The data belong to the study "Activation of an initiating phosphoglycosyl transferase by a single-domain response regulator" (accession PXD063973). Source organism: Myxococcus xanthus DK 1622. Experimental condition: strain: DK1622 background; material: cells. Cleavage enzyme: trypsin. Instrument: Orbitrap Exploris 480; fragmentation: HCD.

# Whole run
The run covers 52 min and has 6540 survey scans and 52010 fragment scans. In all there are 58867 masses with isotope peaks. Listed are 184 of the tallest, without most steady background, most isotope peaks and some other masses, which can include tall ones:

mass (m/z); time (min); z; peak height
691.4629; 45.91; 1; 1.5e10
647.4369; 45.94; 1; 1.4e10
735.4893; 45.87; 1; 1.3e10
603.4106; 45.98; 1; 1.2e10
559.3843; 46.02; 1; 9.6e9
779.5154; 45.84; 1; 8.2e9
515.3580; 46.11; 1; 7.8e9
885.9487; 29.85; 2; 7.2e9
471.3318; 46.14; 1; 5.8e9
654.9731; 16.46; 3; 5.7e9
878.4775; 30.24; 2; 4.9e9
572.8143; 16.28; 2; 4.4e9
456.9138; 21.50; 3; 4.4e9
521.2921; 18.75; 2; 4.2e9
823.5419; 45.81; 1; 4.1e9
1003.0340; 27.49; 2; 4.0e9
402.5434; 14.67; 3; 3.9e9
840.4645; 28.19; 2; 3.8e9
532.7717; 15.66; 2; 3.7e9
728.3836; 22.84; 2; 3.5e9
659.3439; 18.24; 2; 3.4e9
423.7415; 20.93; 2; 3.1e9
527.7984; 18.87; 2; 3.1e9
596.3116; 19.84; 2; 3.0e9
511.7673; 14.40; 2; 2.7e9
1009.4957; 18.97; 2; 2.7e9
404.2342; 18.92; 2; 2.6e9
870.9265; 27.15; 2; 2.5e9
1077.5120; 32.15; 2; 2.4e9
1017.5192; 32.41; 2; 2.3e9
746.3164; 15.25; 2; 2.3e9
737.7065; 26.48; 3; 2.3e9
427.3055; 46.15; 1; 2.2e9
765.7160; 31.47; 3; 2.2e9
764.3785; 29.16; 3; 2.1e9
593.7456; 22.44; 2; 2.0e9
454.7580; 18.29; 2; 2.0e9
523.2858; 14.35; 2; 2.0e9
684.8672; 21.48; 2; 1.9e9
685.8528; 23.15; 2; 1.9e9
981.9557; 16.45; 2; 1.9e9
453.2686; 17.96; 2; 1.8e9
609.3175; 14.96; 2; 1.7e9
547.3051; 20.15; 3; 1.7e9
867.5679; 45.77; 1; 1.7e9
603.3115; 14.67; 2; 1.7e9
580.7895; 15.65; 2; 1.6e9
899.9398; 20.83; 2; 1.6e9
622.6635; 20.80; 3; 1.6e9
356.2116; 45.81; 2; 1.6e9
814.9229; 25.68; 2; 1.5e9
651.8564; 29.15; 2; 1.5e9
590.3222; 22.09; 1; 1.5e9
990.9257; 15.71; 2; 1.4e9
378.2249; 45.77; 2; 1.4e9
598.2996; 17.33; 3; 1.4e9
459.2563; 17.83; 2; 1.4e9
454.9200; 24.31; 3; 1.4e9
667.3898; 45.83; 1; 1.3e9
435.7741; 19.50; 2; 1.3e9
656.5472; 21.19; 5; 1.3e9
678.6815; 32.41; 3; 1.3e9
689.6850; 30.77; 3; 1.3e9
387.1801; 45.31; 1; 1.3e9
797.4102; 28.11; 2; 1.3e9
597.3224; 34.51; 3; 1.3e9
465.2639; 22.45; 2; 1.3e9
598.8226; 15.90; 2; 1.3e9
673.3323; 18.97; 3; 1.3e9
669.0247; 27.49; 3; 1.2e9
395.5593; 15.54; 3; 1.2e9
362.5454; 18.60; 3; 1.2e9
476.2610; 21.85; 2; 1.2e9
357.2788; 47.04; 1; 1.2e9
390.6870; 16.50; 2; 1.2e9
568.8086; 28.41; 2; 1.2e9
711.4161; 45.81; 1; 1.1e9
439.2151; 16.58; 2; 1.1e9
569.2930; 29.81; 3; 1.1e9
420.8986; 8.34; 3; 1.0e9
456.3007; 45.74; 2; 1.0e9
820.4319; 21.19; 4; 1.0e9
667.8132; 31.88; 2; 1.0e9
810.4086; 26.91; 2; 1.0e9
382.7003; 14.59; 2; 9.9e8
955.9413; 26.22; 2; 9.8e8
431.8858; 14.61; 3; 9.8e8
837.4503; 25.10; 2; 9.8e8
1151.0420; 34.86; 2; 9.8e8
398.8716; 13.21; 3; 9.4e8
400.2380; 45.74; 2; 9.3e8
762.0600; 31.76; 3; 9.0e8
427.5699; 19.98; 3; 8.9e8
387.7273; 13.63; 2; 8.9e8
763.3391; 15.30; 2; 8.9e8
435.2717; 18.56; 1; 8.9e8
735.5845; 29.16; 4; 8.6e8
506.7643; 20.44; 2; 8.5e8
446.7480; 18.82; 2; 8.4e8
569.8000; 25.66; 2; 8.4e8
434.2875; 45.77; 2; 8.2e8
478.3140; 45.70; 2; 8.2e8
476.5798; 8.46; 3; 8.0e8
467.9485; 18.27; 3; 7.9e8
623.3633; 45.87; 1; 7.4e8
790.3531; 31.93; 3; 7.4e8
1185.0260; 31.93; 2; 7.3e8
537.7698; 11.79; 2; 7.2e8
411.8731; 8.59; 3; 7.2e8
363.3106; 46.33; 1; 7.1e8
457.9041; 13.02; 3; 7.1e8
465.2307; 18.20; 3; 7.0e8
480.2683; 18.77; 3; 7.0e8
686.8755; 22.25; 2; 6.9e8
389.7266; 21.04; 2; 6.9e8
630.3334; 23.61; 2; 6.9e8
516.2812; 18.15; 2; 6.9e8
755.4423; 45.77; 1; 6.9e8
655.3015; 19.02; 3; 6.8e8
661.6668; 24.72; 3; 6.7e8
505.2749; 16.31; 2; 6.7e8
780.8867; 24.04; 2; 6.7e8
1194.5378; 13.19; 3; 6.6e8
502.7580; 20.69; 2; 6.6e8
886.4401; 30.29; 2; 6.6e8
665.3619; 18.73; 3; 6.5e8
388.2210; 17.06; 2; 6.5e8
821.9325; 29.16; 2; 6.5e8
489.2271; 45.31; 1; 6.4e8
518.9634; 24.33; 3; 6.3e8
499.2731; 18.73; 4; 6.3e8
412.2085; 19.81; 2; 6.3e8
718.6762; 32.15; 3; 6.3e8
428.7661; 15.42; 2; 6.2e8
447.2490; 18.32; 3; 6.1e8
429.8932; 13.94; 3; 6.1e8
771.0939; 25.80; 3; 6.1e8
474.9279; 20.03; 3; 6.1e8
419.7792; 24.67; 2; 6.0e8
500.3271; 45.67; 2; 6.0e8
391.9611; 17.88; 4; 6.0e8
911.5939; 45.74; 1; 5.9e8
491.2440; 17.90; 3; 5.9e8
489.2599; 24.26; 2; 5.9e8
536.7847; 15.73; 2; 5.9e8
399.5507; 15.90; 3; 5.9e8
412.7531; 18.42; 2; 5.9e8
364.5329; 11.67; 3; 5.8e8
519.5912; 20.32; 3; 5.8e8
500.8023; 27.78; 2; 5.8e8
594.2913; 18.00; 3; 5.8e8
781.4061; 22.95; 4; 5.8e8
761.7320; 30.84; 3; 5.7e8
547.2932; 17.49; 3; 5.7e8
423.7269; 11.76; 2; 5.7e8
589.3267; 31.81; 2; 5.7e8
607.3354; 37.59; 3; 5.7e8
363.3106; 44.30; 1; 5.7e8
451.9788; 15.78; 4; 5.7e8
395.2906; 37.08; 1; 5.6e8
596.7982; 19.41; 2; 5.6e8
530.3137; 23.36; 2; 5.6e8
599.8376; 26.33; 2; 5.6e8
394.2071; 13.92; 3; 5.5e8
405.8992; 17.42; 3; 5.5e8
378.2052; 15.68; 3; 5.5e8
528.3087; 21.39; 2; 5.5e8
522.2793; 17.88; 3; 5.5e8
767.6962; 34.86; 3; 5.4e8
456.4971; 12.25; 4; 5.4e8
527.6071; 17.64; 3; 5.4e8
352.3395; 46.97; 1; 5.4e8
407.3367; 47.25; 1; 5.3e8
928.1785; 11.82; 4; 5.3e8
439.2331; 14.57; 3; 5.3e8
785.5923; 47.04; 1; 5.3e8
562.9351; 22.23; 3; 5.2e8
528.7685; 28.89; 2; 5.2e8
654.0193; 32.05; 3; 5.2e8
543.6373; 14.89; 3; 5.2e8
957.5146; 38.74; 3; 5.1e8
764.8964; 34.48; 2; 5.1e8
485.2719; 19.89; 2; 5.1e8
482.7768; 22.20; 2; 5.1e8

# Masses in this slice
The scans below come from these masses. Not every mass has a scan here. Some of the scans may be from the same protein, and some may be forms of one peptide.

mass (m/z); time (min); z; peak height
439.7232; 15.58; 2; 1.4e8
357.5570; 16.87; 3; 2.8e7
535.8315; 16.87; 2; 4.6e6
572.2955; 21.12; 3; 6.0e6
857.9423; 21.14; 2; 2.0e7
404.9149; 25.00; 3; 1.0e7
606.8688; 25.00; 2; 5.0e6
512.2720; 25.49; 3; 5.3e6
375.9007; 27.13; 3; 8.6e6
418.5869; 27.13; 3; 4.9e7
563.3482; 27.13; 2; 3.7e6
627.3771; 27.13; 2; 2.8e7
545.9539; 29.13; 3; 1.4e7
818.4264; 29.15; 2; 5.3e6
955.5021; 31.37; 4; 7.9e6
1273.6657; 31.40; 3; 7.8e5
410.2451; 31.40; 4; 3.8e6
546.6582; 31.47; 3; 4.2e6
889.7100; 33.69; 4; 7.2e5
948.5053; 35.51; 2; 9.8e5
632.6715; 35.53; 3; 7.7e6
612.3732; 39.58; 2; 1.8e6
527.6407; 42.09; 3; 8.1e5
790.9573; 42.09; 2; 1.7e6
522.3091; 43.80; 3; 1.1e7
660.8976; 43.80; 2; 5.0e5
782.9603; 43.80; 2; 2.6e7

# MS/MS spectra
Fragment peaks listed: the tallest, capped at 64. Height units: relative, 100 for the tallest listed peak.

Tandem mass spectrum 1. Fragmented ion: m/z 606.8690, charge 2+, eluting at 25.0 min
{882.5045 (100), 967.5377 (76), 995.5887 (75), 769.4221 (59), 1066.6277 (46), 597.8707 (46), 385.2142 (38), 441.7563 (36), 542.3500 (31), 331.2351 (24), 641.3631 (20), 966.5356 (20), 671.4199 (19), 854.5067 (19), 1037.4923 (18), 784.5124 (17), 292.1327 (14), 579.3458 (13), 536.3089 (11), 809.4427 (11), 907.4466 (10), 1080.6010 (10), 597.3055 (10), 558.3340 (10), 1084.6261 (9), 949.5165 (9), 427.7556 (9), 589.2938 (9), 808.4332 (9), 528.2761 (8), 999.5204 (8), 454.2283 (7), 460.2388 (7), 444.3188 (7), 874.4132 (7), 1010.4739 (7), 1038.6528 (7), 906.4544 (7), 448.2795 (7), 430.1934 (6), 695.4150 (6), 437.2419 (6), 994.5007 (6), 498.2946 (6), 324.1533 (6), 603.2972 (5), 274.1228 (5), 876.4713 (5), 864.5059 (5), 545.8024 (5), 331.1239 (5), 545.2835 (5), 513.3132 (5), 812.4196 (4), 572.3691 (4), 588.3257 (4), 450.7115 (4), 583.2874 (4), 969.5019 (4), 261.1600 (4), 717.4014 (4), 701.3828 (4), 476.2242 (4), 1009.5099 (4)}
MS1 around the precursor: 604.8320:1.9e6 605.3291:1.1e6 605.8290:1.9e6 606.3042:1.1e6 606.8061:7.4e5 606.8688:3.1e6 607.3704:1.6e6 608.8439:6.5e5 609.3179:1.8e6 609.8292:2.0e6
First choice: EREILQLIAK
How sure: very high
Assignments: 331.2351 [y3] | 385.2142 [b6 2+] | 441.7563 [b7 2+] | 444.3188 [y4] | 498.2946 [b8 2+] | 528.2761 [b4] | 542.3500 [y9 2+] | 597.8707 [parent-H2O 2+] | 641.3631 [b5] | 769.4221 [b6] | 854.5067 [a7] | 882.5045 [b7] | 995.5887 [b8] | 1066.6277 [b9]

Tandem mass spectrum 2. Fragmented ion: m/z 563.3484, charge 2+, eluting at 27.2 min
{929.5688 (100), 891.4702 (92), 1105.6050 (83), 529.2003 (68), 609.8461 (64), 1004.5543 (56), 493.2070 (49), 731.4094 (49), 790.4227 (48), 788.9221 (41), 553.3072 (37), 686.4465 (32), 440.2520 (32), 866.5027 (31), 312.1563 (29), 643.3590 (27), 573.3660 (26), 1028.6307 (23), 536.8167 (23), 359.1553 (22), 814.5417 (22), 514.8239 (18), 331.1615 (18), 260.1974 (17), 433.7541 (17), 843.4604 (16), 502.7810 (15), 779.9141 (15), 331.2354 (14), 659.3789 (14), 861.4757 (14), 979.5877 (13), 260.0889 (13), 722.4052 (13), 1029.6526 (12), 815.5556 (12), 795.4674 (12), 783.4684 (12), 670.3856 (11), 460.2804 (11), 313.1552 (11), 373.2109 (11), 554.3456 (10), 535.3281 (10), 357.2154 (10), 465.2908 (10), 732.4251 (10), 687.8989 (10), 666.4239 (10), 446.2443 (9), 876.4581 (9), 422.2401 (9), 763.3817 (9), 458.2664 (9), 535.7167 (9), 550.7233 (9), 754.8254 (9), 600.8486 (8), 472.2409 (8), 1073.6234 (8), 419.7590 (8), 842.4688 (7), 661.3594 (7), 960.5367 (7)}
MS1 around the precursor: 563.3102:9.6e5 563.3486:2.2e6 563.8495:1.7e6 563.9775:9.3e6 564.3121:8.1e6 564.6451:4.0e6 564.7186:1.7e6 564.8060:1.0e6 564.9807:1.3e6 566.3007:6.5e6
First choice: PVDKIIEAIK
How sure: very high
Assignments: 260.1974 [y2] | 312.1563 [b3] | 331.2354 [y3] | 357.2154 [DKI internal] | 422.2401 [b4-H2O] | 433.7541 [b8 2+] | 440.2520 [b4] | 460.2804 [y4] | 465.2908 [y8 2+] | 514.8239 [y9 2+] | 535.3281 [b5-H2O] | 554.3456 [parent-H2O 2+] | 573.3660 [y5] | 666.4239 [b6] | 686.4465 [y6] | 795.4674 [b7] | 814.5417 [y7] | 866.5027 [b8] | 929.5688 [y8] | 979.5877 [b9] | 1028.6307 [y9]

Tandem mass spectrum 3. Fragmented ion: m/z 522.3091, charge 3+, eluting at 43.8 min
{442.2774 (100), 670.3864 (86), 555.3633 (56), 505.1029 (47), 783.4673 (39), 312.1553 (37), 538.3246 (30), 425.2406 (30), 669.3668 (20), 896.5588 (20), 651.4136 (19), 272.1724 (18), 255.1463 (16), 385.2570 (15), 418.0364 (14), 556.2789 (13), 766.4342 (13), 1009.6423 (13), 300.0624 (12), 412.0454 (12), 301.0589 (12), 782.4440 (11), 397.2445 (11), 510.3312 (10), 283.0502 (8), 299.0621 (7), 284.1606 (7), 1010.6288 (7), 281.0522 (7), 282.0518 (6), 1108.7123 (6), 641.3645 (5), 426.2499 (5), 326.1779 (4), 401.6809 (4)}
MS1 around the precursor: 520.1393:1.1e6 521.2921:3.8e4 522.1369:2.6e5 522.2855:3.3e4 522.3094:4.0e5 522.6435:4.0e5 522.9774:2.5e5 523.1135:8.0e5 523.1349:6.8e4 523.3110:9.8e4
First choice: LMPDVLLLDLGLPR
How sure: very high
Assignments: 255.1463 [y2-NH3] | 272.1724 [y2] | 312.1553 [PDV internal] | 385.2570 [y3] | 425.2406 [PDVL internal] | 442.2774 [y4] | 538.3246 [PDVLL internal] | 555.3633 [y5] | 556.2789 [b5] | 651.4136 [PDVLLL internal] | 669.3668 [b6] | 670.3864 [y6] | 782.4440 [b7] | 783.4673 [y7] | 896.5588 [y8] | 1009.6423 [y9] | 1108.7123 [y10]

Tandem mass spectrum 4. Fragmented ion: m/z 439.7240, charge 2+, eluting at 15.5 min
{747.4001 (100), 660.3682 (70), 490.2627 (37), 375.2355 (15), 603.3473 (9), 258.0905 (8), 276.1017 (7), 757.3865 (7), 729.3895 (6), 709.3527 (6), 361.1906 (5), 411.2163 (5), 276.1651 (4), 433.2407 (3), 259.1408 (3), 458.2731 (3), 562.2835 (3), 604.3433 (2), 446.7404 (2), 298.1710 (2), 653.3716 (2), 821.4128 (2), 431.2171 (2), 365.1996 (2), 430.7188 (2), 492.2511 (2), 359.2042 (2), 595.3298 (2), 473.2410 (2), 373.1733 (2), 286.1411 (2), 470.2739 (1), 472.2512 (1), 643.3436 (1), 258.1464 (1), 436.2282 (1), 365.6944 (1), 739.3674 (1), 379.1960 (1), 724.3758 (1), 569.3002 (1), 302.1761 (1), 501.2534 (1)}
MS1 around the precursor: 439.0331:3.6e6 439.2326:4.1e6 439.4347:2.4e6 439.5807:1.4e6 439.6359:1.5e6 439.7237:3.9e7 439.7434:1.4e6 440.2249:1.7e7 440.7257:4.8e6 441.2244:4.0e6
First choice: MSGIDVTR
How sure: very high
Assignments: 258.0905 [b3-H2O] | 258.1464 [SGI internal] | 259.1408 [y2-NH3] | 276.1017 [b3] | 276.1651 [y2] | 286.1411 [GID internal] | 302.1761 [y5 2+] | 365.1996 [y7-H2O 2+] | 365.6944 [y7-NH3 2+] | 373.1733 [SGID internal] | 375.2355 [y3] | 430.7188 [parent-H2O 2+] | 431.2171 [parent-H2O 2+ iso1] | 472.2512 [y4-H2O] | 473.2410 [y4-NH3] | 490.2627 [y4] | 603.3473 [y5] | 643.3436 [y6-NH3] | 660.3682 [y6] | 729.3895 [y7-H2O] | 747.4001 [y7]
Apparently also in the isolation window: ELAAHHVGGQLSVAPEHVSPR (5+), giving 359.2042 [y3] | 458.2731 [y4] | 595.3298 [y5] | 724.3758 [y6]

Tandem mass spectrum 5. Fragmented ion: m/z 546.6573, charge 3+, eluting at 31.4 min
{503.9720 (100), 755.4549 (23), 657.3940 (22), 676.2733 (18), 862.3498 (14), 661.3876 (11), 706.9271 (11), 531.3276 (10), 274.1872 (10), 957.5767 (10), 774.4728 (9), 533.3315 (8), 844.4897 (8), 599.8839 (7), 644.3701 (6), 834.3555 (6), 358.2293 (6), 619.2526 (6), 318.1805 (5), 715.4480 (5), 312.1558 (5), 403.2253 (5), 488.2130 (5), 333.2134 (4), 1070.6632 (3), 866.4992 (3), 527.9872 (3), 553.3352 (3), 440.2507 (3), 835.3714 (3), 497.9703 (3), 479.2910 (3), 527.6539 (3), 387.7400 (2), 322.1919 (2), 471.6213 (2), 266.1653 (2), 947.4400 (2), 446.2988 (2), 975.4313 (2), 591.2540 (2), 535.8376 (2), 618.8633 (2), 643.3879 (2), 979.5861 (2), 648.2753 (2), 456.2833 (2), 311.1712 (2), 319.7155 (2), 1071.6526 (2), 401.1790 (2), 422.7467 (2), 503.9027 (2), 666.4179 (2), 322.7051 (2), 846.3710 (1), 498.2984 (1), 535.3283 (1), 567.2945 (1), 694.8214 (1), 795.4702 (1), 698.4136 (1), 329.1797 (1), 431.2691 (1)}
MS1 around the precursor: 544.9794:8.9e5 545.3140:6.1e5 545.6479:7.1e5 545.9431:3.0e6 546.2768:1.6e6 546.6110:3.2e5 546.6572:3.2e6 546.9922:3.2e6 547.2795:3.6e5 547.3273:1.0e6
First choice: GAPVDKIIEAIKEVR
How sure: very high
Assignments: 266.1653 [y4 2+] | 274.1872 [y2] | 312.1558 [PVD internal] | 322.7051 [y5 2+] | 358.2293 [y6 2+] | 403.2253 [y3] | 422.7467 [y7 2+] | 440.2507 [PVDK internal] | 456.2833 [VDKI internal] | 471.6213 [y12 3+] | 479.2910 [y8 2+] | 503.9720 [y13 3+] | 527.6539 [y14 3+] | 527.9872 [y14 3+ iso1] | 531.3276 [y4] | 535.8376 [y9 2+] | 553.3352 [PVDKI internal] | 599.8839 [y10 2+] | 657.3940 [y11 2+] | 666.4179 [PVDKII internal] | 698.4136 [y6-NH3] | 706.9271 [y12 2+] | 715.4480 [y6] | 755.4549 [y13 2+] | 844.4897 [y7] | 957.5767 [y8] | 1070.6632 [y9]
Apparently also in the isolation window: RDESMGWLQSIVSK (3+), giving 333.2134 [y3] | 401.1790 [b3] | 446.2988 [y4] | 488.2130 [b4] | 533.3315 [y5] | 619.2526 [b5] | 661.3876 [y6] | 676.2733 [b6] | 774.4728 [y7] | 862.3498 [b7] | 975.4313 [b8]

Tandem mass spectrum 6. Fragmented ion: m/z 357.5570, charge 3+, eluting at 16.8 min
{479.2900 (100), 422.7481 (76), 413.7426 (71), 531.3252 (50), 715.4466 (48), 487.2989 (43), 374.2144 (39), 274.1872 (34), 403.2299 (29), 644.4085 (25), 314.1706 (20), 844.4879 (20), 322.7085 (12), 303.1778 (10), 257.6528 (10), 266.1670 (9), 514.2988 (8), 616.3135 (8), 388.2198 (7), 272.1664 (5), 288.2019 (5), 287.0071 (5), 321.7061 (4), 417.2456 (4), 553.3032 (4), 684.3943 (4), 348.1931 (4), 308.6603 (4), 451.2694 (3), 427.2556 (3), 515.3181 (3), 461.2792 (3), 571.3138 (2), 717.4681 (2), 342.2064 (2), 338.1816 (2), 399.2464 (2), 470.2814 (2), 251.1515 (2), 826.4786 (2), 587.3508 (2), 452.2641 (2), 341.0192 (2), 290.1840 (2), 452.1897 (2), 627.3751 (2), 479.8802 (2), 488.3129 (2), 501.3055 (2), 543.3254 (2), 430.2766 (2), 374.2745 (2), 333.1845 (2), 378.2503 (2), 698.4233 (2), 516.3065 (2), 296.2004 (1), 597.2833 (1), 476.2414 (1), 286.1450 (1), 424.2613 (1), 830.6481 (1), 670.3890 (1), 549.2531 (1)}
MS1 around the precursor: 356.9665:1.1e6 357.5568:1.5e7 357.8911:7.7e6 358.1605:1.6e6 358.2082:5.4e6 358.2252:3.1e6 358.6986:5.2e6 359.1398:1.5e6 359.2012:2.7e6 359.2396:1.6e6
Relative to scan 5, the neutral mass is about 567.30 Da lighter. The peaks in common include that scan's y3, y4, y4 2+, y5 2+, y6, y7, y7 2+ and y8 2+.
First choice: IIEAIKEVR
How sure: very high
Assignments: 257.6528 [y4-NH3 2+] | 266.1670 [y4 2+] | 274.1872 [y2] | 314.1706 [IEA internal] | 322.7085 [y5 2+] | 399.2464 [b7 2+] | 403.2299 [y3] | 413.7426 [y7-H2O 2+] | 422.7481 [y7 2+] | 427.2556 [b4] | 470.2814 [y8-H2O 2+] | 479.2900 [y8 2+] | 514.2988 [y4-NH3] | 531.3252 [y4] | 644.4085 [y5] | 698.4233 [y6-NH3] | 715.4466 [y6] | 826.4786 [y7-H2O] | 844.4879 [y7]

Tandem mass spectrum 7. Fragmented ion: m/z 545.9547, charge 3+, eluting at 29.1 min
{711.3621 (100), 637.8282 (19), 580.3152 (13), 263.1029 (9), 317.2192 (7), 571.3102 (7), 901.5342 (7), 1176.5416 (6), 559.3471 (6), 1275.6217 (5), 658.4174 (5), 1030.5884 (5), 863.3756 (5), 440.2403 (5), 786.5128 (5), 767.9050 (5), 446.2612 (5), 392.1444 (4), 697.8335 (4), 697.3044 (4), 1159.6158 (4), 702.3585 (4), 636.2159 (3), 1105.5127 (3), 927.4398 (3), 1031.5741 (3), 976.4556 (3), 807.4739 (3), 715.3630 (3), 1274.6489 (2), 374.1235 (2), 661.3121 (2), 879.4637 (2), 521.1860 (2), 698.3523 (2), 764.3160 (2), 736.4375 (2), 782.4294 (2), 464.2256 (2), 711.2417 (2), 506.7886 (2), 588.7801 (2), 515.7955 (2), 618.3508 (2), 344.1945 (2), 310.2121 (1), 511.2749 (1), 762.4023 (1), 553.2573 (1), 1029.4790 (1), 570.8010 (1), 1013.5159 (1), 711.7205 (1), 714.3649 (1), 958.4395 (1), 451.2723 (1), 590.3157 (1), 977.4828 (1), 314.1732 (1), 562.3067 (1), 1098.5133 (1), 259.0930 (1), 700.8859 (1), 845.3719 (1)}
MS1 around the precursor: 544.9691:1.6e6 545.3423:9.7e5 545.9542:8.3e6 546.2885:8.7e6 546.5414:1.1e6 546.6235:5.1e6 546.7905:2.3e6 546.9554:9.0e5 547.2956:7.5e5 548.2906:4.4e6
First choice: TIFDEEDKVLEAVK
How sure: very high
Assignments: 259.0930 [EE internal] | 263.1029 [FD internal] | 314.1732 [LEA internal] | 317.2192 [y3] | 344.1945 [b3-H2O] | 374.1235 [DEE internal] | 392.1444 [FDE internal] | 446.2612 [y4] | 451.2723 [y8 2+] | 506.7886 [y9-H2O 2+] | 515.7955 [y9 2+] | 521.1860 [FDEE internal] | 559.3471 [y5] | 571.3102 [y10-H2O 2+] | 580.3152 [y10 2+] | 637.8282 [y11 2+] | 658.4174 [y6] | 702.3585 [y12-H2O 2+] | 711.3621 [y12 2+] | 767.9050 [y13 2+] | 786.5128 [y7] | 901.5342 [y8] | 1030.5884 [y9] | 1159.6158 [y10] | 1274.6489 [y11]

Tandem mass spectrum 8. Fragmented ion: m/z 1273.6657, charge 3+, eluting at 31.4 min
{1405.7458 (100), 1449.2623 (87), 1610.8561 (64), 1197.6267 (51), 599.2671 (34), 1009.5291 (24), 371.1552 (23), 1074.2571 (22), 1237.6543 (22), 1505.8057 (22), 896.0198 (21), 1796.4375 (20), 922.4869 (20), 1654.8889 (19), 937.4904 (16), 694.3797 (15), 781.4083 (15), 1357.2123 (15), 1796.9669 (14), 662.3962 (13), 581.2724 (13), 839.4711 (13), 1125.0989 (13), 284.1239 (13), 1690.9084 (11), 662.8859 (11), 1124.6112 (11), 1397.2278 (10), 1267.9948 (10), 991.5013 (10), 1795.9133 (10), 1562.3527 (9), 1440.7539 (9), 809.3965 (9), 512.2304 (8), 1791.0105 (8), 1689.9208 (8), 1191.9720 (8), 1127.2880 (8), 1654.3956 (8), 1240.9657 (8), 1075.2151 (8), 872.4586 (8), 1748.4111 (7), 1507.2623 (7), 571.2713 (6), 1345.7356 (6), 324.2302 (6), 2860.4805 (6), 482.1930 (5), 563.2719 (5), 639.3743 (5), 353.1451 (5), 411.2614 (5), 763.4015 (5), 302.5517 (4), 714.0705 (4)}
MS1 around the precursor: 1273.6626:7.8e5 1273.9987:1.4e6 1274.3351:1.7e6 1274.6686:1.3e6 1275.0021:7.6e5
First choice: VEPDASPLISPPAAPEPSASDLPQEPLLKPLSDRER
How sure: high
Assignments: 284.1239 [PDA internal] | 324.2302 [PLI internal] | 371.1552 [PDAS internal] | 411.2614 [SPLI internal] | 512.2304 [b5] | 571.2713 [a6] | 599.2671 [b6] | 662.3962 [y11 2+] | 781.4083 [a8] | 809.3965 [b8] | 839.4711 [y14 2+] | 872.4586 [y7] | 896.0198 [y15 2+] | 922.4869 [b9] | 991.5013 [b10-H2O] | 1009.5291 [b10] | 1124.6112 [y20 2+] | 1197.6267 [y34 3+] | 1237.6543 [y22 2+] | 1267.9948 [parent-NH3 3+] | 1357.2123 [y25 2+] | 1397.2278 [y26-NH3 2+] | 1405.7458 [y26 2+] | 1440.7539 [y27-NH3 2+] | 1449.2623 [y27 2+] | 1505.8057 [y28 2+] | 1562.3527 [y29 2+] | 1610.8561 [y30 2+] | 1654.3956 [y31 2+] | 1654.8889 [y31 2+ iso1] | 1689.9208 [y32 2+] | 1791.0105 [y15] | 1795.9133 [y34 2+]

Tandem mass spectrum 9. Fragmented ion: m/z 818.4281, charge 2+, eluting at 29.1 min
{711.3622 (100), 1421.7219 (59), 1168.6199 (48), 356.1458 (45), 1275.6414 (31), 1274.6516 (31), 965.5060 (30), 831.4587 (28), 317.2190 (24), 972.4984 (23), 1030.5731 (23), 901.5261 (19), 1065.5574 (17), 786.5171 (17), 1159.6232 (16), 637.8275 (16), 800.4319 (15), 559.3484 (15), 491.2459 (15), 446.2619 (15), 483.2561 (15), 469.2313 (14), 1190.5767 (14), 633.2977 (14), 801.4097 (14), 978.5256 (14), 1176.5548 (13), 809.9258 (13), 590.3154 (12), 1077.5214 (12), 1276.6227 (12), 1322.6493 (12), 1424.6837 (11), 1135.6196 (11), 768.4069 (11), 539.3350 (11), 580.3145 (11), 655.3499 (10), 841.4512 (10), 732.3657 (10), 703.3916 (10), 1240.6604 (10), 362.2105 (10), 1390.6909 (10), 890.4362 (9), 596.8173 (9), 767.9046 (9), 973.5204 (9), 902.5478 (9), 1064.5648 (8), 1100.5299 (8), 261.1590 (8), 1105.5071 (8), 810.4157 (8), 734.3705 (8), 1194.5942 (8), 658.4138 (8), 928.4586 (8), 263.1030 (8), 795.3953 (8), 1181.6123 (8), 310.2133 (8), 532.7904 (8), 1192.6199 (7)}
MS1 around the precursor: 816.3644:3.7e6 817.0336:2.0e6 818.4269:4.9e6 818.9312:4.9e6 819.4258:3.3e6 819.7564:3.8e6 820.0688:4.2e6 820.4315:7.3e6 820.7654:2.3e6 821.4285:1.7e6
Same neutral mass as scan 7, at another charge and at about the same time. Shared peaks include that scan's y8, y9, y10, y10 2+, y11, y11 2+, y12 2+ and y13 2+.
First choice: TIFDEEDKVLEAVK
How sure: very high
Assignments: 261.1590 [IF internal] | 263.1030 [FD internal] | 317.2190 [y3] | 362.2105 [b3] | 446.2619 [y4] | 559.3484 [y5] | 580.3145 [y10 2+] | 637.8275 [y11 2+] | 658.4138 [y6] | 711.3622 [y12 2+] | 767.9046 [y13 2+] | 768.4069 [y13 2+ iso1] | 786.5171 [y7] | 809.9258 [parent-NH3 2+] | 901.5261 [y8] | 1030.5731 [y9] | 1077.5214 [b9] | 1159.6232 [y10] | 1274.6516 [y11] | 1390.6909 [b12] | 1421.7219 [y12]

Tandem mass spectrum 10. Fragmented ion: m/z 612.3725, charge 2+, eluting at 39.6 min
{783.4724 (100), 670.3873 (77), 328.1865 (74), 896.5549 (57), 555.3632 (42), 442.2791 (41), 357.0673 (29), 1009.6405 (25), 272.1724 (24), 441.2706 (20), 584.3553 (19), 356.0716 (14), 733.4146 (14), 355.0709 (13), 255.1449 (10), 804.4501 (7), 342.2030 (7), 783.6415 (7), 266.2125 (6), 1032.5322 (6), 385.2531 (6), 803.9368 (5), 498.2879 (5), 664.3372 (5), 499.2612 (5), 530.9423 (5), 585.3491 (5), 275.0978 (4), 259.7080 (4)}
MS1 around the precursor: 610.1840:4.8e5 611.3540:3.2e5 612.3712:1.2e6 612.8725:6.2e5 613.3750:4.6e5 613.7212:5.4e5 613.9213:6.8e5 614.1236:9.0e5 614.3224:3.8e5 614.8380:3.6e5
Compared with scan 3, the neutral mass is about 341.18 Da lighter. Shared peaks include scan 3's y2, y3, y4, y5, y6, y7, y8 and y9. Shifted by that mass: scan 3's b6 to 328.1865 (b3 here), b7 to 441.2706 (b4 here).
First choice: DVLLLDLGLPR
How sure: very high
Assignments: 255.1449 [y2-NH3] | 272.1724 [y2] | 328.1865 [b3] | 342.2030 [LLD internal] | 385.2531 [y3] | 441.2706 [b4] | 442.2791 [y4] | 555.3632 [y5] | 670.3873 [y6] | 783.4724 [y7] | 896.5549 [y8] | 1009.6405 [y9]

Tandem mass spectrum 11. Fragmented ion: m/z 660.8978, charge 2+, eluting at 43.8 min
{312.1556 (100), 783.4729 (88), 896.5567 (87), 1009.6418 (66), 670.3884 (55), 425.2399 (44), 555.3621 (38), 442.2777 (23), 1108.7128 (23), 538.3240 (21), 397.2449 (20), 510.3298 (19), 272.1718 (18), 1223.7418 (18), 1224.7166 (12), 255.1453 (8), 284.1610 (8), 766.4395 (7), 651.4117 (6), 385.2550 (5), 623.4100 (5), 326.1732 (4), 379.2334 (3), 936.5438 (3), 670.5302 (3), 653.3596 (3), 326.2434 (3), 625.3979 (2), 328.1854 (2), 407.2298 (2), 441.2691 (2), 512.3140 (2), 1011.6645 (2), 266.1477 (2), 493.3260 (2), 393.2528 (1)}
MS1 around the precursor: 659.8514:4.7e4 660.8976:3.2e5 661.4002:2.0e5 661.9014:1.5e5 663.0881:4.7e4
Against scan 10, the neutral mass is about 97.05 Da heavier. The peaks in common include scan 10's y2, y3, y4, y5, y6, y7, y8 and y9. Moved by the same mass: scan 10's b3 to 425.2399 (b4 here), b4 to 538.3240 (b5 here).
First choice: PDVLLLDLGLPR
How sure: very high
Assignments: 255.1453 [y2-NH3] | 272.1718 [y2] | 284.1610 [a3] | 312.1556 [b3] | 326.2434 [VLL internal] | 328.1854 [DVL internal] | 385.2550 [y3] | 397.2449 [a4] | 407.2298 [b4-H2O] | 425.2399 [b4] | 441.2691 [DVLL internal] | 442.2777 [y4] | 510.3298 [a5] | 538.3240 [b5] | 555.3621 [y5] | 623.4100 [a6] | 651.4117 [b6] | 653.3596 [y6-NH3] | 670.3884 [y6] | 766.4395 [b7] | 783.4729 [y7] | 896.5567 [y8] | 936.5438 [b9] | 1009.6418 [y9] | 1108.7128 [y10] | 1223.7418 [y11]

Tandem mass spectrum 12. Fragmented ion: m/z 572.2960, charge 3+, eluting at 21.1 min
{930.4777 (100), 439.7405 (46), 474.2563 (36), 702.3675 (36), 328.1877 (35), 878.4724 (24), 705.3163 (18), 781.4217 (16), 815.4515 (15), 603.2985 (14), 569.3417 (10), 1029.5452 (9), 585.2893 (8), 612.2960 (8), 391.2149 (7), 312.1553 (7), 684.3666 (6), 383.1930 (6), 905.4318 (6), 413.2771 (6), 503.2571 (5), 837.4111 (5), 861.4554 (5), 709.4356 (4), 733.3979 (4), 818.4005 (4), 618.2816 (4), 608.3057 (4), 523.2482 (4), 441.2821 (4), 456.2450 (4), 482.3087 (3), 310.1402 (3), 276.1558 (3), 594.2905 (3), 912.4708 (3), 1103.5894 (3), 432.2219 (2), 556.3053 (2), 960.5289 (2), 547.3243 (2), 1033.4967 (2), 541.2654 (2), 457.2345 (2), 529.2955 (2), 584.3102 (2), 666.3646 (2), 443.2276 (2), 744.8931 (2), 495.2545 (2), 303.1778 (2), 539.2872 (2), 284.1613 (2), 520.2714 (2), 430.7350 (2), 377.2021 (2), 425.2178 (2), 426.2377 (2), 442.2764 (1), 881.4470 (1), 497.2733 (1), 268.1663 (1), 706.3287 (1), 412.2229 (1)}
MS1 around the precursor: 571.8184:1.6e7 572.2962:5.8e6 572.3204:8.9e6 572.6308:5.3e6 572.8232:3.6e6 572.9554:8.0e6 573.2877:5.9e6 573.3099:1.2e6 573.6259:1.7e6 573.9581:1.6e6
First choice: TGAPVDAPQPPDSPPIR
How sure: very high
Assignments: 268.1663 [APV internal] | 310.1402 [PPD internal] | 312.1553 [PVD internal] | 383.1930 [APVD internal] | 391.2149 [y7 2+] | 426.2377 [b5] | 430.7350 [y8-H2O 2+] | 439.7405 [y8 2+] | 482.3087 [y4] | 495.2545 [y9-NH3 2+] | 523.2482 [b6-H2O] | 541.2654 [b6] | 569.3417 [y5] | 594.2905 [b7-H2O] | 608.3057 [PVDAPQ internal] | 612.2960 [b7] | 666.3646 [y6-H2O] | 684.3666 [y6] | 781.4217 [y7] | 837.4111 [b9] | 861.4554 [y8-NH3] | 878.4724 [y8] | 1103.5894 [y10]
Apparently also in the isolation window: LVDIVEPTEK (2+), giving 276.1558 [y2] | 328.1877 [b3] | 377.2021 [y3] | 474.2563 [y4] | 603.2985 [y5] | 702.3675 [y6] | 815.4515 [y7] | 930.4777 [y8] | 1029.5452 [y9]

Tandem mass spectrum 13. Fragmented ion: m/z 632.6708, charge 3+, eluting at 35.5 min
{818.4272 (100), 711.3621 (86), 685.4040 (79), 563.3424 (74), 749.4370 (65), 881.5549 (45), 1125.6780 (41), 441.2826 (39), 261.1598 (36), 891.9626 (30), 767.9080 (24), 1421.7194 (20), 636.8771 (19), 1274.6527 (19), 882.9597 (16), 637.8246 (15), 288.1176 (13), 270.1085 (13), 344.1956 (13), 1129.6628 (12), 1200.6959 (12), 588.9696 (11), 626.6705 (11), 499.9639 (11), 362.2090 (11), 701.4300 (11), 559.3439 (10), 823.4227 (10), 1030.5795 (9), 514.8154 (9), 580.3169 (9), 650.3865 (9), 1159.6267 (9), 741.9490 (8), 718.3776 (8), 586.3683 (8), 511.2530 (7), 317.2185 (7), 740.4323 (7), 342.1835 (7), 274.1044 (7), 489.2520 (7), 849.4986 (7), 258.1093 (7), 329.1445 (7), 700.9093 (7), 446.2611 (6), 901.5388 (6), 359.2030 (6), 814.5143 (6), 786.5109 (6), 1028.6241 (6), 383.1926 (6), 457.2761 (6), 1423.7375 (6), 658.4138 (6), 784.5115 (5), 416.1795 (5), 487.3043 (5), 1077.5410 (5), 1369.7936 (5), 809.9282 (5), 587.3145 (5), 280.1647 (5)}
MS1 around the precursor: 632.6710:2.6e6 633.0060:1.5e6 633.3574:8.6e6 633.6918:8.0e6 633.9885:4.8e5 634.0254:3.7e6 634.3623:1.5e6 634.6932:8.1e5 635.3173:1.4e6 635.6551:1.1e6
Compared with scan 7, this peptide measures about 260.15 Da heavier. The peaks in common include scan 7's y8, y9, y10, y10 2+, y11, y11 2+, y12 2+ and y13 2+.
First choice: IFTIFDEEDKVLEAVK
How sure: very high
Assignments: 261.1598 [b2] | 317.2185 [y3] | 344.1956 [b3-H2O] | 362.2090 [b3] | 446.2611 [y4] | 457.2761 [b4-H2O] | 559.3439 [y5] | 580.3169 [y10 2+] | 626.6705 [parent-H2O 3+] | 637.8246 [y11 2+] | 658.4138 [y6] | 711.3621 [y12 2+] | 767.9080 [y13 2+] | 786.5109 [y7] | 818.4272 [y14 2+] | 882.9597 [y15-H2O 2+] | 891.9626 [y15 2+] | 901.5388 [y8] | 1030.5795 [y9] | 1159.6267 [y10] | 1274.6527 [y11] | 1421.7194 [y12]

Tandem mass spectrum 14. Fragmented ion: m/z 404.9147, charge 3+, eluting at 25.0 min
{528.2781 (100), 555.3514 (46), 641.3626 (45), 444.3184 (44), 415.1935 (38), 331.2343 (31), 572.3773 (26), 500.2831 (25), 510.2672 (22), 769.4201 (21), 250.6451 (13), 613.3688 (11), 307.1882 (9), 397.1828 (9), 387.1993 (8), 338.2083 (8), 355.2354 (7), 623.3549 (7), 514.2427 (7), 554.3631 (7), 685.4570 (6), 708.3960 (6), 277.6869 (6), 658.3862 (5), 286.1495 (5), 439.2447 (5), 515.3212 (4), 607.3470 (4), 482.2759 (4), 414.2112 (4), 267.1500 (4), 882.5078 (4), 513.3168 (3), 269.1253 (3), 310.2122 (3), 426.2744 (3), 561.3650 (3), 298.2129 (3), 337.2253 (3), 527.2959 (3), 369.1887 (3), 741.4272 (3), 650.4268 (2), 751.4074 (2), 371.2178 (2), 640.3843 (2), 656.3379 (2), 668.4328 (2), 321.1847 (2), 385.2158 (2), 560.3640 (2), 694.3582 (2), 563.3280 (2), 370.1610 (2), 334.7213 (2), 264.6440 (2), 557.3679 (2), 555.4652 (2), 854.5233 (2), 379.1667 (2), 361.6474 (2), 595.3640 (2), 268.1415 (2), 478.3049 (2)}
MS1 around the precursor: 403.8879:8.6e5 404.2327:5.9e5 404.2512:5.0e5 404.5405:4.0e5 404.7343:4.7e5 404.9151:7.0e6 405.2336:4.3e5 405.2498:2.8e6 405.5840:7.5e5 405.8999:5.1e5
Same neutral mass as scan 1, at another charge and at about the same time. The peaks in common include scan 1's b4, b5, b6, b6 2+, b7, y3 and y4.
First choice: EREILQLIAK
How sure: very high
Assignments: 264.6440 [b4 2+] | 268.1415 [b2-H2O] | 269.1253 [b2-NH3] | 286.1495 [b2] | 298.2129 [LIA internal] | 321.1847 [b5 2+] | 331.2343 [y3] | 334.7213 [y6-NH3 2+] | 355.2354 [ILQ internal] | 385.2158 [b6 2+] | 387.1993 [a3] | 397.1828 [b3-H2O] | 415.1935 [b3] | 426.2744 [QLIA internal] | 444.3184 [y4] | 500.2831 [a4] | 510.2672 [b4-H2O] | 528.2781 [b4] | 555.3514 [y5-NH3] | 572.3773 [y5] | 613.3688 [a5] | 623.3549 [b5-H2O] | 641.3626 [b5] | 668.4328 [y6-NH3] | 685.4570 [y6] | 741.4272 [a6] | 751.4074 [b6-H2O] | 769.4201 [b6] | 882.5078 [b7]

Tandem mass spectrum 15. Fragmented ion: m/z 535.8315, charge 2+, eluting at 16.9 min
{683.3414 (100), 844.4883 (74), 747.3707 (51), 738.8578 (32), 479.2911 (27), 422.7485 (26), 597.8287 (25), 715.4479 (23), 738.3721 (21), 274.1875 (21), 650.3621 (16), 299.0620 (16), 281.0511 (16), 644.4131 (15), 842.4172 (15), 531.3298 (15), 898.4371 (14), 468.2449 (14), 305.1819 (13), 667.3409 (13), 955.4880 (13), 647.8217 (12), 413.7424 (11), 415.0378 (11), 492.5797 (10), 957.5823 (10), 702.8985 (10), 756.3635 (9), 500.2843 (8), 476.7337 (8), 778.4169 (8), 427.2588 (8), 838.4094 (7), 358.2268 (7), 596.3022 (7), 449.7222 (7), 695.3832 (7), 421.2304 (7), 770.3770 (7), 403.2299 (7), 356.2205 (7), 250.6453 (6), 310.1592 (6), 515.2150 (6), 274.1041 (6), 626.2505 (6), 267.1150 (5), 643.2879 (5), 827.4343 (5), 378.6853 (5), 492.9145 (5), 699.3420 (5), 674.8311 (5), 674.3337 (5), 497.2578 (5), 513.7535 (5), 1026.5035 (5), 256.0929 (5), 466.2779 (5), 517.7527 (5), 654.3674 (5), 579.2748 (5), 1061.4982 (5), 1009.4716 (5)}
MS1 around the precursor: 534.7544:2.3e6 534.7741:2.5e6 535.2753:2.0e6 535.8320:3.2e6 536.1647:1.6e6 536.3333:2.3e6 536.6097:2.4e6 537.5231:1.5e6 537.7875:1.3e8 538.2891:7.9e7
The same neutral mass as scan 6, at another charge and at about the same time. Recurring here: scan 6's y2, y3, y4, y5, y6, y7, y7 2+ and y8 2+.
First choice: IIEAIKEVR
How sure: very high
Assignments: 274.1875 [y2] | 356.2205 [b3] | 358.2268 [y6 2+] | 403.2299 [y3] | 413.7424 [y7-H2O 2+] | 422.7485 [y7 2+] | 427.2588 [b4] | 479.2911 [y8 2+] | 531.3298 [y4] | 644.4131 [y5] | 715.4479 [y6] | 844.4883 [y7] | 957.5823 [y8]

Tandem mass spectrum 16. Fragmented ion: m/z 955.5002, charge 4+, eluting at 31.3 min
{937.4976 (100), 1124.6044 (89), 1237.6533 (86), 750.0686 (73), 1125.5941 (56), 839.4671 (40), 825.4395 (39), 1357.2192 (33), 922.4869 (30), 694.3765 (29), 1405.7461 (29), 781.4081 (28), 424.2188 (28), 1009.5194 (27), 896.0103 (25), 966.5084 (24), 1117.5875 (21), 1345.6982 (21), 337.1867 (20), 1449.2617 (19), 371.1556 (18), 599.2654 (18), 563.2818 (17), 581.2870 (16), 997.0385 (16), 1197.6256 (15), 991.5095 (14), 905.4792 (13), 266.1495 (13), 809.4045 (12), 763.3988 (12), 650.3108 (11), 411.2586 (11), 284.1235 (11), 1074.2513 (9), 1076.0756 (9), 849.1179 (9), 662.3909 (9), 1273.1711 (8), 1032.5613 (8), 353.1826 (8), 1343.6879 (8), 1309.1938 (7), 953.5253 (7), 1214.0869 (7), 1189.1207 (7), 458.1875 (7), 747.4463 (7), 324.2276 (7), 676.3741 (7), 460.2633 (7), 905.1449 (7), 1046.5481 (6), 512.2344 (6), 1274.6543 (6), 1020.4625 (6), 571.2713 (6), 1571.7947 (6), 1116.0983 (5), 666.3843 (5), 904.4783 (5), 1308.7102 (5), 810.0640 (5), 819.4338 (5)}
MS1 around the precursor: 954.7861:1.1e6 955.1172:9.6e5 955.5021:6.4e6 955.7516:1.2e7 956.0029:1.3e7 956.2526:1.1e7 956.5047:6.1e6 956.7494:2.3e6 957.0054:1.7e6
The same neutral mass as scan 8, at another charge and at about the same time. Shared peaks include that scan's y14 2+, y15 2+, y20 2+, y22 2+, y25 2+, y26 2+, y27 2+ and y34 3+.
First choice: VEPDASPLISPPAAPEPSASDLPQEPLLKPLSDRER
How sure: very high
Assignments: 266.1495 [PPA internal] | 284.1235 [PDA internal] | 324.2276 [PLI internal] | 337.1867 [PPAA internal] | 353.1826 [SPPA internal] | 371.1556 [PDAS internal] | 411.2586 [SPLI internal] | 458.1875 [PSASD internal] | 460.2633 [y3] | 512.2344 [b5] | 563.2818 [PPAAPE internal] | 571.2713 [a6] | 599.2654 [b6] | 662.3909 [y11 2+] | 750.0686 [y20 3+] | 781.4081 [a8] | 809.4045 [b8] | 825.4395 [y22 3+] | 839.4671 [y14 2+] | 849.1179 [y23 3+] | 896.0103 [y15 2+] | 904.4783 [b9-H2O] | 905.1449 [y25 3+] | 905.4792 [y25 3+ iso1] | 922.4869 [b9] | 937.4976 [y26 3+] | 953.5253 [y16 2+] | 966.5084 [y27 3+] | 991.5095 [b10-H2O] | 997.0385 [y17 2+] | 1009.5194 [b10] | 1032.5613 [y18 2+] | 1074.2513 [y30 3+] | 1076.0756 [y19 2+] | 1116.0983 [y20-NH3 2+] | 1124.6044 [y20 2+] | 1189.1207 [y21 2+] | 1197.6256 [y34 3+] | 1237.6533 [y22 2+] | 1273.1711 [y23 2+] | 1274.6543 [b13] | 1345.6982 [b14] | 1357.2192 [y25 2+] | 1405.7461 [y26 2+] | 1449.2617 [y27 2+] | 1571.7947 [b16]

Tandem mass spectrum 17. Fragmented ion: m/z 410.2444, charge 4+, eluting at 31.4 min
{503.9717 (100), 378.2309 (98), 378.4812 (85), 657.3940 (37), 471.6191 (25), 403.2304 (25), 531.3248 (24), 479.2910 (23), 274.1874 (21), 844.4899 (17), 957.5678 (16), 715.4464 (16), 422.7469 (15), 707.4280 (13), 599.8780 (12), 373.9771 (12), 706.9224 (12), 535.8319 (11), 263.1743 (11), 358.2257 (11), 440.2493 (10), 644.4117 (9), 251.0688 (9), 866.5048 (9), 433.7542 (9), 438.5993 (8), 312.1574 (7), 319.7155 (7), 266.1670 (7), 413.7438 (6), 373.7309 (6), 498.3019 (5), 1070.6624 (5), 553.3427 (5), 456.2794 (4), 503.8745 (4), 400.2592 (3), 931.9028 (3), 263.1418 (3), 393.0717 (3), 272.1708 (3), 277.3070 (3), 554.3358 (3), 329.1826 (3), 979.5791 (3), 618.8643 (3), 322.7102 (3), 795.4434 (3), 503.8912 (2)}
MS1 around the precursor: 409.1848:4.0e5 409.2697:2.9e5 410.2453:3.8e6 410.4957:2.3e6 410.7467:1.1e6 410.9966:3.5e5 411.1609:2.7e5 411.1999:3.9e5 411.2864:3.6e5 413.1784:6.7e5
The same neutral mass as scan 5, in a different charge state and at about the same time. Shared peaks include that scan's y8 2+, y9, y9 2+, y10 2+, y11 2+, y12 2+, y12 3+ and y13 3+.
First choice: GAPVDKIIEAIKEVR
How sure: very high
Assignments: 266.1670 [y4 2+] | 274.1874 [y2] | 312.1574 [PVD internal] | 322.7102 [y5 2+] | 358.2257 [y6 2+] | 378.2309 [y13 4+] | 378.4812 [y13 4+ iso1] | 400.2592 [y10 3+] | 403.2304 [y3] | 413.7438 [y7-H2O 2+] | 422.7469 [y7 2+] | 438.5993 [y11 3+] | 440.2493 [PVDK internal] | 456.2794 [VDKI internal] | 471.6191 [y12 3+] | 479.2910 [y8 2+] | 503.9717 [y13 3+] | 531.3248 [y4] | 535.8319 [y9 2+] | 599.8780 [y10 2+] | 644.4117 [y5] | 657.3940 [y11 2+] | 706.9224 [y12 2+] | 707.4280 [y12 2+ iso1] | 715.4464 [y6] | 844.4899 [y7] | 957.5678 [y8] | 1070.6624 [y9]

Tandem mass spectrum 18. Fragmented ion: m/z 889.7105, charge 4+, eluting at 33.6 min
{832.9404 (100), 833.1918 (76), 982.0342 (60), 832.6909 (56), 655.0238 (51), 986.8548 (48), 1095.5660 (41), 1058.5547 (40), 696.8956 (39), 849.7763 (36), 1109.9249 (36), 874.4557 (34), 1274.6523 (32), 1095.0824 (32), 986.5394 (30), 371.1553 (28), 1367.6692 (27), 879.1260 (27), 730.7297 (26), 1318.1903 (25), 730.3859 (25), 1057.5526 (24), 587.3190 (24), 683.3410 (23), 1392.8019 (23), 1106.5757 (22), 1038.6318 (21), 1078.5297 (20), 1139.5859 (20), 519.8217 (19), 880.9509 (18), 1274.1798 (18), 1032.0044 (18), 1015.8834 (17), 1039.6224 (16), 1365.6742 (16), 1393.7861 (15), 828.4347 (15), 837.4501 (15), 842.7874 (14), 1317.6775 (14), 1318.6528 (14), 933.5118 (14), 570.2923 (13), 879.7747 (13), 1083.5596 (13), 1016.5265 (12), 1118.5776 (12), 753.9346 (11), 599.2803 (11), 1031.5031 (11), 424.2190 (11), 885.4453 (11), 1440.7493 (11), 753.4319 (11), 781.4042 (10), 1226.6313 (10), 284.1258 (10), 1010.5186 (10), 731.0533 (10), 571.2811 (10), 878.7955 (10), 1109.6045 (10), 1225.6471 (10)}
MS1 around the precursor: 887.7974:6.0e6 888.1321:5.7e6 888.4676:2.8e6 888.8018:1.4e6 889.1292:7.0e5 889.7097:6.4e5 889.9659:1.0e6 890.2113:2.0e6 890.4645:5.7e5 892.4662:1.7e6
First choice: no confident match

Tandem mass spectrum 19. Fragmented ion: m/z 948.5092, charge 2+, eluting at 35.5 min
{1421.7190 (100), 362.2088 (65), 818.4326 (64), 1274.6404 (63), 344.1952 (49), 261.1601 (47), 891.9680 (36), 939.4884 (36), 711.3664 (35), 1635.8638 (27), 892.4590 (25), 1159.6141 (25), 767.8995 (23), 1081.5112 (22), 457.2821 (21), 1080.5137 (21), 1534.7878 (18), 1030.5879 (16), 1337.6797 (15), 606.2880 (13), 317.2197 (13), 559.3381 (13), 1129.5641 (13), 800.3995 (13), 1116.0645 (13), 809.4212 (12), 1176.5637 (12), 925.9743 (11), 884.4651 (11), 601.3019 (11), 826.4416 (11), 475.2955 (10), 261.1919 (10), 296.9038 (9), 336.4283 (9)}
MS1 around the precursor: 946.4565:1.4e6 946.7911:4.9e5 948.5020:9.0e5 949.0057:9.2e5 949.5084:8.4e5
Same neutral mass as scan 13, in a different charge state and at about the same time. Recurring here: that scan's y9, y10, y11, y12, y12 2+, y13 2+, y14 2+ and y15 2+.
First choice: IFTIFDEEDKVLEAVK
How sure: high
Assignments: 261.1601 [b2] | 317.2197 [y3] | 344.1952 [b3-H2O] | 362.2088 [b3] | 457.2821 [b4-H2O] | 475.2955 [b4] | 559.3381 [y5] | 711.3664 [y12 2+] | 767.8995 [y13 2+] | 809.4212 [y14-H2O 2+] | 818.4326 [y14 2+] | 891.9680 [y15 2+] | 939.4884 [parent-H2O 2+] | 1030.5879 [y9] | 1159.6141 [y10] | 1274.6404 [y11] | 1337.6797 [b11] | 1421.7190 [y12] | 1534.7878 [y13] | 1635.8638 [y14]

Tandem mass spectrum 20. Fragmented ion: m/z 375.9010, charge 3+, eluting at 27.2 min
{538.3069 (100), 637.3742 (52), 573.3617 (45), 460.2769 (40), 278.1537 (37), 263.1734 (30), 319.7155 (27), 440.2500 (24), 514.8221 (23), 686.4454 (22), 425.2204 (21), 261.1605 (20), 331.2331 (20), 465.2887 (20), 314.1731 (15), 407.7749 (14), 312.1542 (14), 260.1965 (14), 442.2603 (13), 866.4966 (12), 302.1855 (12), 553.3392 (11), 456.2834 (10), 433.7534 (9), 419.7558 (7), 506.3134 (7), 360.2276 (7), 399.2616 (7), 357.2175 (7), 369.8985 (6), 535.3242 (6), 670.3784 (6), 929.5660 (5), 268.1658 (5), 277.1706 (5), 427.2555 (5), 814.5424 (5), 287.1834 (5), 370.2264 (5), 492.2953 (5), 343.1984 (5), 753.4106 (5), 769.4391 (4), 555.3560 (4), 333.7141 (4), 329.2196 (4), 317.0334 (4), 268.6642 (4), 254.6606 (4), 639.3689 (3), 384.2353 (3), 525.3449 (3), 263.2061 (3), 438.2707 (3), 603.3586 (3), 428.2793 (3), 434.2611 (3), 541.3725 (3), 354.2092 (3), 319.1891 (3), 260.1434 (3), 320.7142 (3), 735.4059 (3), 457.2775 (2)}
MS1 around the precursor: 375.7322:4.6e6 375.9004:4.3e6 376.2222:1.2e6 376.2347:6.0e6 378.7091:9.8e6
The same neutral mass as scan 2, at another charge and at about the same time. The peaks in common include scan 2's y3, y4, y5, y6, y7, y8, y8 2+ and y9 2+.
First choice: PVDKIIEAIK
How sure: very high
Assignments: 260.1965 [y2] | 268.1658 [b5-H2O 2+] | 277.1706 [b5 2+] | 287.1834 [y5 2+] | 312.1542 [b3] | 314.1731 [IEA internal] | 331.2331 [y3] | 333.7141 [b6 2+] | 343.1984 [VDK internal] | 369.8985 [parent-H2O 3+] | 370.2264 [parent-NH3 3+] | 399.2616 [y7-NH3 2+] | 407.7749 [y7 2+] | 427.2555 [IIEA internal] | 433.7534 [b8 2+] | 440.2500 [b4] | 442.2603 [y4-H2O] | 456.2834 [y8-H2O 2+] | 460.2769 [y4] | 465.2887 [y8 2+] | 506.3134 [y9-NH3 2+] | 514.8221 [y9 2+] | 535.3242 [b5-H2O] | 553.3392 [b5] | 555.3560 [y5-H2O] | 573.3617 [y5] | 686.4454 [y6] | 814.5424 [y7] | 866.4966 [b8] | 929.5660 [y8]

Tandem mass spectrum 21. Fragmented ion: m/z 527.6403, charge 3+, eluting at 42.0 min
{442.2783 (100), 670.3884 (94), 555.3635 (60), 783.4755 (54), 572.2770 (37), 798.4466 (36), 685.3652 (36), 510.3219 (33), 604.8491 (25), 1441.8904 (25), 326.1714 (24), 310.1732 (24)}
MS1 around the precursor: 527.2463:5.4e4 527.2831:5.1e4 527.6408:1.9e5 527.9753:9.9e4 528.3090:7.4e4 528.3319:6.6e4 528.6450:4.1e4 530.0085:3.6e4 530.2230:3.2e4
Compared with scan 3, the neutral mass is about 15.99 Da heavier. The peaks in common include scan 3's y4, y5, y6 and y7. Moved by the same mass: scan 3's b5 to 572.2770, b6 to 685.3652, b7 to 798.4466.
First choice: LM(ox)PDVLLLDLGLPR
How sure: high
Assignments: 442.2783 [y4] | 555.3635 [y5] | 572.2770 [b5] | 670.3884 [y6] | 685.3652 [b6] | 783.4755 [y7] | 798.4466 [b7]

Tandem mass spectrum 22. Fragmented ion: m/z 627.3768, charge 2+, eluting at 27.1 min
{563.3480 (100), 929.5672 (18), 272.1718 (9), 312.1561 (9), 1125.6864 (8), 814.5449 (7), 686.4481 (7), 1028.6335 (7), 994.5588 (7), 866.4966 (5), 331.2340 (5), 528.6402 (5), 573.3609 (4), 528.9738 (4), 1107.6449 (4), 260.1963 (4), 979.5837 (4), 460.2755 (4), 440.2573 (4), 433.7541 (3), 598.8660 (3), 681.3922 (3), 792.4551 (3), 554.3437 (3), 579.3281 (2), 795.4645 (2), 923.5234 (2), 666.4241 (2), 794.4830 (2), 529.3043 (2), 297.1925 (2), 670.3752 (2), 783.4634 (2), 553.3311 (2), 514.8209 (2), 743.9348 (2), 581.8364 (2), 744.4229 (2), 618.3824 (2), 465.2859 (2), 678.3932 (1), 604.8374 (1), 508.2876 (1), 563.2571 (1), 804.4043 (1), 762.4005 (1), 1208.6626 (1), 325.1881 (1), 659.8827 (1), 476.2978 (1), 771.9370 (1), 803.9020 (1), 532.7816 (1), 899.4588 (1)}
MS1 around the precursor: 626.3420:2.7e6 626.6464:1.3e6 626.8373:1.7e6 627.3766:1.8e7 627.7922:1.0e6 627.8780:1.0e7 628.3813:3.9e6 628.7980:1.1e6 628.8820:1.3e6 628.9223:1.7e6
Relative to scan 2, this peptide measures about 128.06 Da heavier. The two peak together, so the shorter may have broken off the longer in the ion source. Shared peaks include that scan's y4, y5, y6, y7, y8, y8 2+, y9 and y9 2+. Shifted by that mass: that scan's b6 to 794.4830 (b8 here), b7 to 923.5234 (b9 here), b8 to 994.5588 (b10 here), b9 to 1107.6449 (b11 here).
First choice: GAPVDKIIEAIK
How sure: very high
Assignments: 260.1963 [y2] | 297.1925 [a4] | 312.1561 [PVD internal] | 325.1881 [b4] | 331.2340 [y3] | 460.2755 [y4] | 465.2859 [y8 2+] | 514.8209 [y9 2+] | 553.3311 [PVDKI internal] | 554.3437 [y10-H2O 2+] | 563.3480 [y10 2+] | 573.3609 [y5] | 598.8660 [y11 2+] | 681.3922 [b7] | 686.4481 [y6] | 794.4830 [b8] | 814.5449 [y7] | 923.5234 [b9] | 929.5672 [y8] | 994.5588 [b10] | 1028.6335 [y9] | 1107.6449 [b11] | 1125.6864 [y10]

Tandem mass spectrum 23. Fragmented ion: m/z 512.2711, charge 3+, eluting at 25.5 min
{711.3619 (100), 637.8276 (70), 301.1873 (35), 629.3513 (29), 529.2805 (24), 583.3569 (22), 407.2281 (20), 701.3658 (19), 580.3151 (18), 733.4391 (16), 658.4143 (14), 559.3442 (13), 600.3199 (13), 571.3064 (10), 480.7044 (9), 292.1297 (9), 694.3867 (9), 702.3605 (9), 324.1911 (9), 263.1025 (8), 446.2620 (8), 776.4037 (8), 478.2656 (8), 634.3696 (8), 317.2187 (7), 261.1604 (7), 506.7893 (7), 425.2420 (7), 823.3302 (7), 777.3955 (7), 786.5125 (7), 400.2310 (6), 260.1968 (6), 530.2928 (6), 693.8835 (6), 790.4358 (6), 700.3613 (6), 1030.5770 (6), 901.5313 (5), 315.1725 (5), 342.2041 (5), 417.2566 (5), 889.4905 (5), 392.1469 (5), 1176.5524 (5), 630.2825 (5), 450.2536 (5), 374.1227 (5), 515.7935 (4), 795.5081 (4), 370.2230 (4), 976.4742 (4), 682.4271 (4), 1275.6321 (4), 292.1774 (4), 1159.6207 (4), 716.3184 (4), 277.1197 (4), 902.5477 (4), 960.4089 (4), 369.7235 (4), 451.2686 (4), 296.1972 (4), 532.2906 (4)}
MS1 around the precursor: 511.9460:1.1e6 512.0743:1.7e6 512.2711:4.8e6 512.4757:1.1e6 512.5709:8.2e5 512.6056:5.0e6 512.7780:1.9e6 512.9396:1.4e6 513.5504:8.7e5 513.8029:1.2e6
Relative to scan 9, the neutral mass is about 101.05 Da lighter. Recurring here: scan 9's y6, y7, y8, y9, y10, y10 2+, y11 2+ and y12 2+. Moved by the same mass: scan 9's b3 to 261.1604 (b2 here).
First choice: IFDEEDKVLEAVK
How sure: very high
Assignments: 261.1604 [b2] | 263.1025 [FD internal] | 317.2187 [y3] | 324.1911 [VLE-H2O internal] | 342.2041 [VLE internal] | 374.1227 [DEE internal] | 392.1469 [FDE internal] | 446.2620 [y4] | 451.2686 [y8 2+] | 506.7893 [y9-H2O 2+] | 515.7935 [y9 2+] | 559.3442 [y5] | 571.3064 [y10-H2O 2+] | 580.3151 [y10 2+] | 637.8276 [y11 2+] | 658.4143 [y6] | 702.3605 [y12-H2O 2+] | 711.3619 [y12 2+] | 786.5125 [y7] | 901.5313 [y8] | 1030.5770 [y9] | 1159.6207 [y10]

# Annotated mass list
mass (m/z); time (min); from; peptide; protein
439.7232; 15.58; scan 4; MSGIDVTR; DNA-binding response regulator, LuxR family (Q1D523)
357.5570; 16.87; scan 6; IIEAIKEVR; DNA-binding response regulator, LuxR family (Q1D523)
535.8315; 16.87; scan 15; IIEAIKEVR; DNA-binding response regulator, LuxR family (Q1D523)
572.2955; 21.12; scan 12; TGAPVDAPQPPDSPPIR; DNA-binding response regulator, LuxR family (Q1D523)
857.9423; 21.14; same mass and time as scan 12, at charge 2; TGAPVDAPQPPDSPPIR; DNA-binding response regulator, LuxR family (Q1D523)
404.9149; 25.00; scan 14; EREILQLIAK; DNA-binding response regulator, LuxR family (Q1D523)
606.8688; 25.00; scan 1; EREILQLIAK; DNA-binding response regulator, LuxR family (Q1D523)
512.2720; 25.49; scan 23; IFDEEDKVLEAVK; DNA-binding response regulator, LuxR family (Q1D523)
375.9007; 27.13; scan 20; PVDKIIEAIK; DNA-binding response regulator, LuxR family (Q1D523)
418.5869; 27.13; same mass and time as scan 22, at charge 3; GAPVDKIIEAIK; DNA-binding response regulator, LuxR family (Q1D523)
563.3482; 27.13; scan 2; PVDKIIEAIK; DNA-binding response regulator, LuxR family (Q1D523)
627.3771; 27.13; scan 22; GAPVDKIIEAIK; DNA-binding response regulator, LuxR family (Q1D523)
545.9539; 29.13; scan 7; TIFDEEDKVLEAVK; DNA-binding response regulator, LuxR family (Q1D523)
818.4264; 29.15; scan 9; TIFDEEDKVLEAVK; DNA-binding response regulator, LuxR family (Q1D523)
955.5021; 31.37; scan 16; VEPDASPLISPPAAPEPSASDLPQEPLLKPLSDRER; DNA-binding response regulator, LuxR family (Q1D523)
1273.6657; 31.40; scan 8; VEPDASPLISPPAAPEPSASDLPQEPLLKPLSDRER; DNA-binding response regulator, LuxR family (Q1D523)
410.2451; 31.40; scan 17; GAPVDKIIEAIKEVR; DNA-binding response regulator, LuxR family (Q1D523)
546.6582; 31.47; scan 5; GAPVDKIIEAIKEVR; DNA-binding response regulator, LuxR family (Q1D523)
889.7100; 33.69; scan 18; not assigned; -
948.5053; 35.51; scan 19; IFTIFDEEDKVLEAVK; DNA-binding response regulator, LuxR family (Q1D523)
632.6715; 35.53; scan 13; IFTIFDEEDKVLEAVK; DNA-binding response regulator, LuxR family (Q1D523)
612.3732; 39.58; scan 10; DVLLLDLGLPR; DNA-binding response regulator, LuxR family (Q1D523)
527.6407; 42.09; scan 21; LM(ox)PDVLLLDLGLPR; DNA-binding response regulator, LuxR family (Q1D523)
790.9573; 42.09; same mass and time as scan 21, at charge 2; LM(ox)PDVLLLDLGLPR; DNA-binding response regulator, LuxR family (Q1D523)
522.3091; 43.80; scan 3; LMPDVLLLDLGLPR; DNA-binding response regulator, LuxR family (Q1D523)
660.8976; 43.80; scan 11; PDVLLLDLGLPR; DNA-binding response regulator, LuxR family (Q1D523)
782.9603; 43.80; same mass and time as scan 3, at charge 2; LMPDVLLLDLGLPR; DNA-binding response regulator, LuxR family (Q1D523)

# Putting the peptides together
- Scans 1, 2, 3, 4, 5, 6, 7, 8, 9, 10, 11, 12, 13, 14, 15, 16, 17, 19, 20, 21, 22 and 23: 14 peptides of DNA-binding response regulator, LuxR family (MXAN_4072, Q1D523). These scans cover residues 2-18, 61-82, 95-110, 120-134 and 154-197 of its 246 residues.